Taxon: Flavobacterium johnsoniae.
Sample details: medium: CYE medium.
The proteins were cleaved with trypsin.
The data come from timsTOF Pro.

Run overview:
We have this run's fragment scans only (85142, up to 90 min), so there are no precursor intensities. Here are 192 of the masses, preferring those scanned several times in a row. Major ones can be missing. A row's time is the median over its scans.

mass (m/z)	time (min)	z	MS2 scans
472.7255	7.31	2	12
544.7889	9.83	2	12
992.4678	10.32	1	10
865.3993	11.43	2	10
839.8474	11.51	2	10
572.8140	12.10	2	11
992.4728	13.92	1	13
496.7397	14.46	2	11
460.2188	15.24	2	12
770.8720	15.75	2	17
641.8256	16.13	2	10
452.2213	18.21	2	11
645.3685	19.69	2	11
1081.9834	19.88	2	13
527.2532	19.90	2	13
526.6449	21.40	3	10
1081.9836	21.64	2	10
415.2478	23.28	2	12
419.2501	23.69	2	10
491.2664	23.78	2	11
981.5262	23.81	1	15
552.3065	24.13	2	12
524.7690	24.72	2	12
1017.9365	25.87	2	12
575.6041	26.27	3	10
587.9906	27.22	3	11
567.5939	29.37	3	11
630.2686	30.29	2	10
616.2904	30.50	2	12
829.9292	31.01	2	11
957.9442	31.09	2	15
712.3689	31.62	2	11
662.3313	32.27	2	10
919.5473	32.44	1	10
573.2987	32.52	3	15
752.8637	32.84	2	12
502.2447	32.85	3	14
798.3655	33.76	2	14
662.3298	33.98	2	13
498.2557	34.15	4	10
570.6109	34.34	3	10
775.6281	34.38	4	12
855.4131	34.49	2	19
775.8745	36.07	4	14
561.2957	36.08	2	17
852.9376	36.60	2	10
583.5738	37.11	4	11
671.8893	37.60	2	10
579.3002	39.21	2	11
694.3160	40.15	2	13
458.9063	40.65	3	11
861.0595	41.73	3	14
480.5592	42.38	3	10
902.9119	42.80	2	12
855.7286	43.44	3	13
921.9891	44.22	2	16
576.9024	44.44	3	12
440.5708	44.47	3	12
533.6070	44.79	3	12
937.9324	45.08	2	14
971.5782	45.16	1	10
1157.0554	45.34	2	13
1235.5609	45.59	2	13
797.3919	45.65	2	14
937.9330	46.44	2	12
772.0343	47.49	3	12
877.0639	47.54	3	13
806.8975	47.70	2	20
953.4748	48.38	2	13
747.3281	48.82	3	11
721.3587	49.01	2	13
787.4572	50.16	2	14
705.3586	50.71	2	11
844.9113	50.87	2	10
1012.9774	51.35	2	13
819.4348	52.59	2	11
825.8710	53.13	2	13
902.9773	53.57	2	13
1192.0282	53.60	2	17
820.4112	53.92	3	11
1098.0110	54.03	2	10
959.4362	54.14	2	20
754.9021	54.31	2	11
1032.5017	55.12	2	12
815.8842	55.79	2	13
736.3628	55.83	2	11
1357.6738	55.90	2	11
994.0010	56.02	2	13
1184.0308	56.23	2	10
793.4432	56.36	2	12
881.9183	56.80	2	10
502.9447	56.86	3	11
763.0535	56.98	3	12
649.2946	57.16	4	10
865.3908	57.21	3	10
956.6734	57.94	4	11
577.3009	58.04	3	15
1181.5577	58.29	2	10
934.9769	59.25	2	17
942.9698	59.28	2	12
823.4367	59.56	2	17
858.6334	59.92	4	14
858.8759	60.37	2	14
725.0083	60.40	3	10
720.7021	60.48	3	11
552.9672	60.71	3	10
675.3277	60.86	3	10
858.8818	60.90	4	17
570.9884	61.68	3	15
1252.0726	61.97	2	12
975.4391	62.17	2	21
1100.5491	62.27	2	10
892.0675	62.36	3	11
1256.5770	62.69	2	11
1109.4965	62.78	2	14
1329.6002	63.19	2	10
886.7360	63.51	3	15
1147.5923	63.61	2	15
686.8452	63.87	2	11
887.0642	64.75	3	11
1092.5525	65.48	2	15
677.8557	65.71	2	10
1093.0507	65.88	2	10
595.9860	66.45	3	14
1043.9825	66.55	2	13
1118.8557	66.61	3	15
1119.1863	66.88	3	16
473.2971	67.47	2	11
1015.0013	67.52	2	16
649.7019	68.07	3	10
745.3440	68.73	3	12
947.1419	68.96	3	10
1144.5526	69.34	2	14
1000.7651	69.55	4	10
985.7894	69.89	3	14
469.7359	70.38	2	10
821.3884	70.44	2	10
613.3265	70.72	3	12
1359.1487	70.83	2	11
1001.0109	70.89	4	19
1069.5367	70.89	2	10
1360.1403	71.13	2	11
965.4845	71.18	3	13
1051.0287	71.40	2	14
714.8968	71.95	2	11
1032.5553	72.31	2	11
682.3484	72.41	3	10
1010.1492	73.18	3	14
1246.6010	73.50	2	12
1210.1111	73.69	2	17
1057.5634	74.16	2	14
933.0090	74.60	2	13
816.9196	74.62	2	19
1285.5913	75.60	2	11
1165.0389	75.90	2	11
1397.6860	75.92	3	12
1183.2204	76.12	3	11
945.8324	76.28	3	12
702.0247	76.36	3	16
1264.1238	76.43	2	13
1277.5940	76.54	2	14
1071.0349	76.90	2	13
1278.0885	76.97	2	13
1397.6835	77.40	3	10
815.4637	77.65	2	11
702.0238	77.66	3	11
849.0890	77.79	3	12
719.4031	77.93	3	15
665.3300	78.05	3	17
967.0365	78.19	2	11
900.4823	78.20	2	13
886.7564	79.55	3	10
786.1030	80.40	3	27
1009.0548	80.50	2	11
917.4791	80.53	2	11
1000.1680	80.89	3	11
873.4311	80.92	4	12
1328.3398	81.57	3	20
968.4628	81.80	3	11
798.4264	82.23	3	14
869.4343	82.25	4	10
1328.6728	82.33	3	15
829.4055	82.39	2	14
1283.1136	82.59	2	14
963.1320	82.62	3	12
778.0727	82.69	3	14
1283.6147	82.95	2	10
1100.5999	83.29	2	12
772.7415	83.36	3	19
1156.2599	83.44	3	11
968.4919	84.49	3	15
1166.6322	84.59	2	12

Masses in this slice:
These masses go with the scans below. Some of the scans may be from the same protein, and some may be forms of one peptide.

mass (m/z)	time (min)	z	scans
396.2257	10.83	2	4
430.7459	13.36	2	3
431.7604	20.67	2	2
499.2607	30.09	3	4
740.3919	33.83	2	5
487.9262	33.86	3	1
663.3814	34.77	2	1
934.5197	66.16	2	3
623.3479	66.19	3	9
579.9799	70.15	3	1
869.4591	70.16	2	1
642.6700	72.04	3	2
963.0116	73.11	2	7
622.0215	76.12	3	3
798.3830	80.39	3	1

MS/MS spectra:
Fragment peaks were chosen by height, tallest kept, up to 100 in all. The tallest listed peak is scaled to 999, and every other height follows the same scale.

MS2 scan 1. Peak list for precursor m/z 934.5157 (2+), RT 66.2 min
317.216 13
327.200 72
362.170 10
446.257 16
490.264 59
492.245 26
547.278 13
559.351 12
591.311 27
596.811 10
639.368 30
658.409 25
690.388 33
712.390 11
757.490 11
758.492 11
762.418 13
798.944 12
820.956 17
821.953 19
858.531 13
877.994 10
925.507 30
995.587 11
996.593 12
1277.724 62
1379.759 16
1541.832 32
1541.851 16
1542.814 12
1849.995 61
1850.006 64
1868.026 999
Matched peaks: 317.216 = y(3), 327.200 = b(3), 362.170 = int YTP, 446.257 = y(4), 490.264 = b(4), 547.278 = b(10)-H2O²⁺, 559.351 = y(5), 591.311 = b(5), 596.811 = b(11)-H2O²⁺, 639.368 = y(12)²⁺, 658.409 = y(6), 757.490 = y(7), 762.418 = y(14)-H2O²⁺, 820.956 = y(15)²⁺, 858.531 = y(8), 925.507 = precursor-H2O²⁺, 995.587 = y(9), 996.593 = y(9) 13C, 1277.724 = y(12), 1541.832 = y(14), 1868.026 = precursor
Sequence: NLVYTPNAHTVVIELGK, confident
Source protein: Large ribosomal subunit protein bL25 (rplY, A5FKV4)

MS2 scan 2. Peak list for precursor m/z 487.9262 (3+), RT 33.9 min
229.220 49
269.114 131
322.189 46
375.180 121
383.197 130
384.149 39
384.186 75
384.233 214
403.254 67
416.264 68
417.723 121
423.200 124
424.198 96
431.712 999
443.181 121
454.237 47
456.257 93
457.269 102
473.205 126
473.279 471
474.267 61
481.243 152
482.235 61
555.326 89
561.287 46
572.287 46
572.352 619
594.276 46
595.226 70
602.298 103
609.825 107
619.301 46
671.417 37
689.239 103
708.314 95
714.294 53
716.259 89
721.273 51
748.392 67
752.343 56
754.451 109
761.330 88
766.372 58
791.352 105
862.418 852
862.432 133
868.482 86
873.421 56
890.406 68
Matched peaks: 384.233 = y(3)-H2O, 456.257 = y(4)-NH3, 473.279 = y(4), 555.326 = y(5)-NH3, 572.352 = y(5), 594.276 = b(5), 671.417 = y(6), 708.314 = b(6), 754.451 = y(7), 791.352 = b(7), 862.418 = a(8), 890.406 = b(8)
Sequence: IMHPDNT[Dehydrated]VVAQVR, tentative
Source protein: Large ribosomal subunit protein bL25 (rplY, A5FKV4), if the peptide is right

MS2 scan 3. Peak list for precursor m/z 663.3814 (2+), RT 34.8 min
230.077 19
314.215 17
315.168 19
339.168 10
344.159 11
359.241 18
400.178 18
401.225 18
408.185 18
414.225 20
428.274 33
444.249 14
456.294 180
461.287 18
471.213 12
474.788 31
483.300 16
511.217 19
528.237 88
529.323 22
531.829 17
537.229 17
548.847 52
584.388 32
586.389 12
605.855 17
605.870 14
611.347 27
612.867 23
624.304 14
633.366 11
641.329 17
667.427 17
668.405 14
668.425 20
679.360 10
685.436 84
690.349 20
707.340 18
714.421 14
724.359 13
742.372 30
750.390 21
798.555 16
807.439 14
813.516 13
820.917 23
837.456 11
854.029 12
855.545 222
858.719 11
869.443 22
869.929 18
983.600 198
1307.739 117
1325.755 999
Matched peaks: no ion series assigned
Sequence: unassigned

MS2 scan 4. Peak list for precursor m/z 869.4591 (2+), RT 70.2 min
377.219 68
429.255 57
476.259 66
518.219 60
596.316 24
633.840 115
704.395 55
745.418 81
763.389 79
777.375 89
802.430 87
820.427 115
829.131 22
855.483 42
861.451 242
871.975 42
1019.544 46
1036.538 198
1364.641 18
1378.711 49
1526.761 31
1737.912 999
Matched peaks: 745.418 = y(6), 763.389 = y(13)²⁺, 802.430 = y(7), 1036.538 = y(9), 1378.711 = y(12), 1737.912 = precursor
Sequence: VLFDNISFGINKDQK, fairly confident
Source protein: ATP-binding cassette, subfamily F, uup (SAMN05444388_102577, A0A1M5JKT1)

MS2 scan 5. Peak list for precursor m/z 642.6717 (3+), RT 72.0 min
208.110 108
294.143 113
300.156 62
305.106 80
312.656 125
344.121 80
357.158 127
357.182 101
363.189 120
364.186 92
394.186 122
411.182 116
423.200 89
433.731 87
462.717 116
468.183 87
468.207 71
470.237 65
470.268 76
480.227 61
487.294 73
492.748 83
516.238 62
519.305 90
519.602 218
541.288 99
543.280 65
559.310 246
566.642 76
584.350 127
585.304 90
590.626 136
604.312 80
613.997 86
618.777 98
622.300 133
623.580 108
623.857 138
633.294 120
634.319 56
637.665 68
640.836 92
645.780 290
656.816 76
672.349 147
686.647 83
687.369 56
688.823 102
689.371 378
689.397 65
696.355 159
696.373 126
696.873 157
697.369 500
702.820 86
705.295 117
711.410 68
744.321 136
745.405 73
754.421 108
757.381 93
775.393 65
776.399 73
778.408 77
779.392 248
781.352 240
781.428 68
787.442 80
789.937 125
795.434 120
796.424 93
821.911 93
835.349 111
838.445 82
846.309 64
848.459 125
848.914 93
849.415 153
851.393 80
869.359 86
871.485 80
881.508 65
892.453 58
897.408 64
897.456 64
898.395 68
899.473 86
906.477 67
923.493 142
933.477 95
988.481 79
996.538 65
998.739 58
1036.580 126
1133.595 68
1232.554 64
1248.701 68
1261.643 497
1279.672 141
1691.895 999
Matched peaks: 300.156 = int N[Deamidated]AI, 363.189 = y(3), 516.238 = b(5)-H2O, 541.288 = y(5)-H2O, 559.310 = y(5), 696.373 = y(6), 696.873 = y(12)²⁺, 757.381 = b(7)-H2O, 775.393 = b(7), 778.408 = y(7)-NH3, 795.434 = y(7), 906.477 = y(8)-NH3, 923.493 = y(8), 1036.580 = y(9), 1133.595 = y(10)-H2O, 1261.643 = y(11)-H2O, 1279.672 = y(11), 1691.895 = y(15)
Sequence: SFN[Deamidated]AILQDIQVHPVTDK, leaning; SFNAILQ[Deamidated]DIQVHPVTDK, doubtful
Source protein: Large ribosomal subunit protein bL25 (rplY, A5FKV4)

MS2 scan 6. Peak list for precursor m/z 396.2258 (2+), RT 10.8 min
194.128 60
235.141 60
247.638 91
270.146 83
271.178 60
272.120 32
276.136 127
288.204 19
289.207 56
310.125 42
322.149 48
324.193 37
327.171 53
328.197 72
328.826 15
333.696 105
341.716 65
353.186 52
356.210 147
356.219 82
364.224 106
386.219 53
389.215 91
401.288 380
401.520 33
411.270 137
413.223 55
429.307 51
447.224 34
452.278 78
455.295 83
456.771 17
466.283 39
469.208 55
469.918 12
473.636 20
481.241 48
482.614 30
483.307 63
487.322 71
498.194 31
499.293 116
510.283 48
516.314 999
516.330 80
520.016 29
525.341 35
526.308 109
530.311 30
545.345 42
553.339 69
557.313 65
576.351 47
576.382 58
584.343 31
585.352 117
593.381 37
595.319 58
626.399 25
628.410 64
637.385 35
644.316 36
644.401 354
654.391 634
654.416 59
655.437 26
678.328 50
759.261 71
Matched peaks: 271.178 = y(2)-NH3, 276.136 = b(3), 288.204 = y(2), 389.215 = b(4), 499.293 = y(4)-NH3, 516.314 = y(4)
Sequence: AFGIDIR, tentative
Source protein: Lipoprotein (SAMN05444388_104387, A0A1M5N311), if the peptide is right

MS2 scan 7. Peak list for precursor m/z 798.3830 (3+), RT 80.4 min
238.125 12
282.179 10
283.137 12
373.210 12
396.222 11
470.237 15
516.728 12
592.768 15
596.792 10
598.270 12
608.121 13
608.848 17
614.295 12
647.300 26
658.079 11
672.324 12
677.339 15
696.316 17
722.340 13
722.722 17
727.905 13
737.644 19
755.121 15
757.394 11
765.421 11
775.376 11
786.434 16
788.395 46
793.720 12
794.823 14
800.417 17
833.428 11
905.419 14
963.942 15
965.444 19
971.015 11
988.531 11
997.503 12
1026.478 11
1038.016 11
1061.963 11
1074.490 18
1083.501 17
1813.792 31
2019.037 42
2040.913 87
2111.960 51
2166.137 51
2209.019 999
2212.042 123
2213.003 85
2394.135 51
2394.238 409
Matched peaks: 282.179 = b(3), 283.137 = int PAN, 396.222 = int LPAN, 788.395 = y(7), 963.942 = y(17)²⁺, 1813.792 = y(16), 2040.913 = y(18), 2111.960 = y(19), 2209.019 = y(20)
Sequence: ALPANLPDFVEADITPLEMGNK, carrying a calcium ion in place of two protons (+37.947 Da) at an undetermined site, tentative
Source protein: Large ribosomal subunit protein bL25 (rplY, A5FKV4), if the peptide is right

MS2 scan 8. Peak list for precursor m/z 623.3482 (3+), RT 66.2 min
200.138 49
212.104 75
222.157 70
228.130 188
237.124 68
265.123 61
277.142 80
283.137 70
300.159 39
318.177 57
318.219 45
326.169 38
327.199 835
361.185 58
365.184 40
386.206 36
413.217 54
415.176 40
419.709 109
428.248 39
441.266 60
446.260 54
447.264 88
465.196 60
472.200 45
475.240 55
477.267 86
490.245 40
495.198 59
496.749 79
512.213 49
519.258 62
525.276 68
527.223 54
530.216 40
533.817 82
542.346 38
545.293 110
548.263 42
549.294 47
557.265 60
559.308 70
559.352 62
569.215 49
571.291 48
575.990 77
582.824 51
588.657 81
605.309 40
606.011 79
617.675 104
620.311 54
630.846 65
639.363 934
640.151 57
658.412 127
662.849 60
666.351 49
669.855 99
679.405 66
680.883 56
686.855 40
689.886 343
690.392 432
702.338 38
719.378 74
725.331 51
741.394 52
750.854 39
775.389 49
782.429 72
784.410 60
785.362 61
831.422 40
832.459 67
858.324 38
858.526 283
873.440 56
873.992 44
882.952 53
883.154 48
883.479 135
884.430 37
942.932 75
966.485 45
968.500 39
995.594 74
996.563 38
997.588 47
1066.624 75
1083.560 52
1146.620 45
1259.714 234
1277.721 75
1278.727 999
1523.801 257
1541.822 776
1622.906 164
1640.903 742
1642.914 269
Same neutral mass as scan 1, at another charge and at about the same time. Recurring here: scan 1's y(4), y(5), y(6), y(8), y(9), y(12), y(12)²⁺ and y(14).
Matched peaks: 200.138 = a(2), 212.104 = int PN, 228.130 = b(2), 283.137 = int PNA, 327.199 = b(3), 428.248 = y(4)-H2O, 441.266 = int VVIE, 446.260 = y(4), 477.267 = int LVYT, 496.749 = b(9)-H2O²⁺, 533.817 = y(10)²⁺, 559.352 = y(5), 617.675 = precursor-NH3³⁺, 620.311 = int PNAHTV, 630.846 = y(12)-NH3²⁺, 639.363 = y(12)²⁺, 658.412 = y(6), 680.883 = y(13)-H2O²⁺, 689.886 = y(13)²⁺, 690.392 = y(13)²⁺ 13C, 784.410 = b(7)-H2O, 858.526 = y(8), 873.440 = b(8), 995.594 = y(9), 1066.624 = y(10), 1259.714 = y(12)-H2O, 1277.721 = y(12), 1523.801 = y(14)-H2O, 1541.822 = y(14), 1622.906 = y(15)-H2O, 1640.903 = y(15)
Sequence: NLVYTPNAHTVVIELGK, confident
Source protein: Large ribosomal subunit protein bL25 (rplY, A5FKV4)

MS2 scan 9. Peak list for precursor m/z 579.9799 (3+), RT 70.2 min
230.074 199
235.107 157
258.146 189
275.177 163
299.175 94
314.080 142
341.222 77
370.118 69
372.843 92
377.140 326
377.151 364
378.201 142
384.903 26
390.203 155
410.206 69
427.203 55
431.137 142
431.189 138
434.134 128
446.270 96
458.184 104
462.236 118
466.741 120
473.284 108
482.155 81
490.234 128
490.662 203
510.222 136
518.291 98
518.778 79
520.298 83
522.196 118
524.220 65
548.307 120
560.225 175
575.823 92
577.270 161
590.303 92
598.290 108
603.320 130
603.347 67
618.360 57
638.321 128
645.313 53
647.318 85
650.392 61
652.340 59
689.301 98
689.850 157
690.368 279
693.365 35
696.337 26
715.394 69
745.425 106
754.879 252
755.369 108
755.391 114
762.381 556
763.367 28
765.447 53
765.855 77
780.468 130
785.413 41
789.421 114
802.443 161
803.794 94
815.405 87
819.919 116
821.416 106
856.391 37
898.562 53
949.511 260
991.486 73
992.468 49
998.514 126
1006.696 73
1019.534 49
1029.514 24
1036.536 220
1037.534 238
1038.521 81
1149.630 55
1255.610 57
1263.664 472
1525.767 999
The same neutral mass as scan 4, at another charge and at about the same time. The peaks in common include scan 4's y(6), y(7) and y(9).
Matched peaks: 258.146 = y(2)-NH3, 275.177 = y(2), 390.203 = y(3), 462.236 = int NISF, 466.741 = y(8)-NH3²⁺, 518.291 = y(4), 518.778 = y(9)²⁺, 689.850 = y(12)²⁺, 745.425 = y(6), 754.879 = y(13)-NH3²⁺, 785.413 = y(7)-NH3, 789.421 = b(7), 802.443 = y(7), 819.919 = y(14)²⁺, 949.511 = y(8), 1019.534 = y(9)-NH3, 1036.536 = y(9), 1037.534 = y(9) 13C, 1149.630 = y(10), 1263.664 = y(11), 1525.767 = y(13)
Sequence: VLFDNISFGINKDQK, confident
Source protein: ATP-binding cassette, subfamily F, uup (SAMN05444388_102577, A0A1M5JKT1)

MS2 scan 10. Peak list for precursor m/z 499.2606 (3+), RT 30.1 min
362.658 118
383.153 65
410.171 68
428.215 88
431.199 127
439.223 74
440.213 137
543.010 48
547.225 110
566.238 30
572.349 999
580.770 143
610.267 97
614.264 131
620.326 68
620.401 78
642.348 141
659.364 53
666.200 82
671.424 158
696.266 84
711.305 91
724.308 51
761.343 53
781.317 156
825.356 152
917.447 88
Matched peaks: 362.658 = b(6)²⁺, 572.349 = y(5), 610.267 = b(5), 671.424 = y(6), 724.308 = b(6), 825.356 = b(7)
Sequence: IM[Oxidation]HPDNTVVAQVR, fairly confident
Source protein: Large ribosomal subunit protein bL25 (rplY, A5FKV4)

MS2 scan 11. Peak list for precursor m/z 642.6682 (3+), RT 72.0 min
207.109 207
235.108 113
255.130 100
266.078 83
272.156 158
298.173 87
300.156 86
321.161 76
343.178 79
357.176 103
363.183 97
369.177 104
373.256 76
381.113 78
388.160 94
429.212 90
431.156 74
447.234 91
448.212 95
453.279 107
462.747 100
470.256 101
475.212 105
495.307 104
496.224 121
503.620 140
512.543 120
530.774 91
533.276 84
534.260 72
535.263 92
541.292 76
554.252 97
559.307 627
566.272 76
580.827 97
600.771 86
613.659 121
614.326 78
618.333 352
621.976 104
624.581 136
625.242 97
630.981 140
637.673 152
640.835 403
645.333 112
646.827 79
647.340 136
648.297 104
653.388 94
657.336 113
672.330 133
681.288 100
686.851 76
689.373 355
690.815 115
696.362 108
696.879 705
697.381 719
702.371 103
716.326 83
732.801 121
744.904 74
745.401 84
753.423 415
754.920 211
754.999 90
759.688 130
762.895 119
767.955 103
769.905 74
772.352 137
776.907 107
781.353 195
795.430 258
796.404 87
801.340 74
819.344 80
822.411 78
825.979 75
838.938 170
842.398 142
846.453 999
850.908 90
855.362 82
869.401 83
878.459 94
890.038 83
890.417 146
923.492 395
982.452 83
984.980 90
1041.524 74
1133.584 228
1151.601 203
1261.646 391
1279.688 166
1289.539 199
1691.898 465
Matched peaks: 207.109 = a(2), 235.108 = b(2), 300.156 = int N[Deamidated]AI, 357.176 = int LQD, 363.183 = y(3), 534.260 = b(5), 541.292 = y(5)-H2O, 559.307 = y(5), 613.659 = y(16)³⁺, 647.340 = b(6), 696.362 = y(6), 696.879 = y(12)²⁺, 697.381 = y(12)²⁺ 13C, 744.904 = y(13)-NH3²⁺, 745.401 = y(13)-NH3²⁺ 13C, 753.423 = y(13)²⁺, 795.430 = y(7), 846.453 = y(15)²⁺, 890.417 = b(8), 923.492 = y(8), 1133.584 = y(10)-H2O, 1151.601 = y(10), 1261.646 = y(11)-H2O, 1279.688 = y(11), 1691.898 = y(15)
Sequence: SFN[Deamidated]AILQDIQVHPVTDK, confident
Source protein: Large ribosomal subunit protein bL25 (rplY, A5FKV4)

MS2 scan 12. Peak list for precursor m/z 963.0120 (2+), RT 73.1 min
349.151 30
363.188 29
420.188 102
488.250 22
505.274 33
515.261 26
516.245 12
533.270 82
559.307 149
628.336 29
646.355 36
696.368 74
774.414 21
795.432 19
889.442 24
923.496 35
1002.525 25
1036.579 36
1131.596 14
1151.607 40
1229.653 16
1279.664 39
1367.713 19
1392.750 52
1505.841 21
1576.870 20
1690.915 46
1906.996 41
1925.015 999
Compared with scan 11, this peptide measures about 0.97 Da lighter. Recurring here: scan 11's y(3), y(5), y(6), y(7), y(8), y(10) and y(11). Shifted by that mass: scan 11's b(6) to 646.355, b(8) to 889.442, y(15) to 1690.915.
Matched peaks: 349.151 = b(3), 363.188 = y(3), 420.188 = b(4), 505.274 = a(5), 515.261 = b(5)-H2O, 516.245 = b(5)-NH3, 533.270 = b(5), 559.307 = y(5), 646.355 = b(6), 696.368 = y(6), 774.414 = b(7), 795.432 = y(7), 889.442 = b(8), 923.496 = y(8), 1002.525 = b(9), 1036.579 = y(9), 1151.607 = y(10), 1229.653 = b(11), 1279.664 = y(11), 1392.750 = y(12), 1505.841 = y(13), 1576.870 = y(14), 1690.915 = y(15), 1925.015 = precursor
Sequence: SFNAILQDIQVHPVTDK, confident
Source protein: Large ribosomal subunit protein bL25 (rplY, A5FKV4)

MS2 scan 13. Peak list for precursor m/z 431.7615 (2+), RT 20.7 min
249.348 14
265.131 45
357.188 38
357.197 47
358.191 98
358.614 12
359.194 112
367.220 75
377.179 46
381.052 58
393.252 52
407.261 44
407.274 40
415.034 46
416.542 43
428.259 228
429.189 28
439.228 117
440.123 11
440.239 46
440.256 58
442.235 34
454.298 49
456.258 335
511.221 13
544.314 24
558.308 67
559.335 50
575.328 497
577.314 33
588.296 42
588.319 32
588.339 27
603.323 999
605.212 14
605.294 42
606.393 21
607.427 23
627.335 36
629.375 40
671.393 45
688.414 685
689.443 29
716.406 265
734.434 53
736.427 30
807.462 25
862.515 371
Matched peaks: no ion series assigned
Sequence: unknown

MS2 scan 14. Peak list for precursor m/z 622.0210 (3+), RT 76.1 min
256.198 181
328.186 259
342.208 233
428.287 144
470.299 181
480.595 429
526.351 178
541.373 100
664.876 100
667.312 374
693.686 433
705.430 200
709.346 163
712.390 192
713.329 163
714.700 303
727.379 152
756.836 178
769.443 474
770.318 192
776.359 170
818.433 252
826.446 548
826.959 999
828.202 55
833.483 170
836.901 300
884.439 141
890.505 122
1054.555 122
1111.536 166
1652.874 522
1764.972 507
Matched peaks: 328.186 = b(3), 428.287 = y(4), 470.299 = int DIIK, 541.373 = y(5), 712.390 = y(12)²⁺, 826.446 = y(14)²⁺, 833.483 = y(7), 890.505 = y(8), 1764.972 = y(15)
Sequence: VIDIIKEYGEYIPLAK, confident
Source protein: ATP-binding cassette, subfamily F, uup (SAMN05444388_102577, A0A1M5JKT1)

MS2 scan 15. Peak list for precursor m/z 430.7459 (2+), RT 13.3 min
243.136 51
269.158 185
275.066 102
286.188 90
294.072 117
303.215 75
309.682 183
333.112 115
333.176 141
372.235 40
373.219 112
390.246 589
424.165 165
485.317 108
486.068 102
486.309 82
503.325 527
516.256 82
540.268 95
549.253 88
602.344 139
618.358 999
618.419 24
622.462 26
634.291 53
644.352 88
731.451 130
Matched peaks: 243.136 = b(2), 286.188 = y(2)-NH3, 303.215 = y(2), 309.682 = y(5)²⁺, 372.235 = y(3)-H2O, 373.219 = y(3)-NH3, 390.246 = y(3), 485.317 = y(4)-H2O, 486.309 = y(4)-NH3, 503.325 = y(4), 540.268 = b(5)-H2O, 618.358 = y(5), 731.451 = y(6)
Sequence: EIDLSKR, confident
Source protein: Probable endolytic peptidoglycan transglycosylase RlpA (rlpA, A0A1M6P305)

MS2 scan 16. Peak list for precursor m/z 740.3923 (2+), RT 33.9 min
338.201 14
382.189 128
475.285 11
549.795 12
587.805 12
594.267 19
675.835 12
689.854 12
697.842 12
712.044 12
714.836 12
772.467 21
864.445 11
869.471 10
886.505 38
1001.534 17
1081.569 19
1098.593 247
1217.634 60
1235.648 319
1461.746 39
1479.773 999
Matched peaks: 382.189 = b(3), 549.795 = y(10)²⁺, 594.267 = b(5), 772.467 = y(7), 869.471 = y(8)-NH3, 886.505 = y(8), 1001.534 = y(9), 1081.569 = y(10)-NH3, 1098.593 = y(10), 1217.634 = y(11)-H2O, 1235.648 = y(11), 1479.773 = precursor
Sequence: IMHPDNTVVAQVR, fairly confident
Source protein: Large ribosomal subunit protein bL25 (rplY, A5FKV4)

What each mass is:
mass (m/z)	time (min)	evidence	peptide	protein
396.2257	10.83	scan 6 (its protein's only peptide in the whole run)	AFGIDIR (uncertain)	Lipoprotein (A0A1M5N311), if the peptide is right (rests on one peptide)
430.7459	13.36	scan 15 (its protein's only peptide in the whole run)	EIDLSKR	rlpA (rests on one peptide)
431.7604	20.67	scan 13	unknown	-
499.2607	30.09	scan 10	IM[Oxidation]HPDNTVVAQVR	rplY
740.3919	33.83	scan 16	IMHPDNTVVAQVR	rplY
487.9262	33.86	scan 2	IMHPDNT[Dehydrated]VVAQVR (only a guess)	rplY, if the peptide is right
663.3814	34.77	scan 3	unknown	-
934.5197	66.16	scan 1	NLVYTPNAHTVVIELGK	rplY
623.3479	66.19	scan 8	NLVYTPNAHTVVIELGK	rplY
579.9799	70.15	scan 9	VLFDNISFGINKDQK	ATP-binding cassette, subfamily F, uup (A0A1M5JKT1)
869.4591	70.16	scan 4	VLFDNISFGINKDQK	ATP-binding cassette, subfamily F, uup (A0A1M5JKT1)
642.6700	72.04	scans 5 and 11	SFN[Deamidated]AILQDIQVHPVTDK	rplY
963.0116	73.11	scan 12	SFNAILQDIQVHPVTDK	rplY
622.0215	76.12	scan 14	VIDIIKEYGEYIPLAK	ATP-binding cassette, subfamily F, uup (A0A1M5JKT1)
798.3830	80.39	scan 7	ALPANLPDFVEADITPLEMGNK with a calcium ion in place of two protons (+37.947 Da) (unlocalised) (only a guess)	rplY, if the peptide is right

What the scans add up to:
- Scans 1, 5, 8, 10, 11, 12 and 16: 3 peptides of Large ribosomal subunit protein bL25 (rplY, A5FKV4). These scans cover residues 50-66, 69-85 and 166-178 of its 203 residues. Scans 2 and 7 may belong here too.
- Scans 4, 9 and 14: 2 peptides of ATP-binding cassette, subfamily F, uup (SAMN05444388_102577, A0A1M5JKT1). These scans cover residues 17-31 and 393-408 of its 620 residues.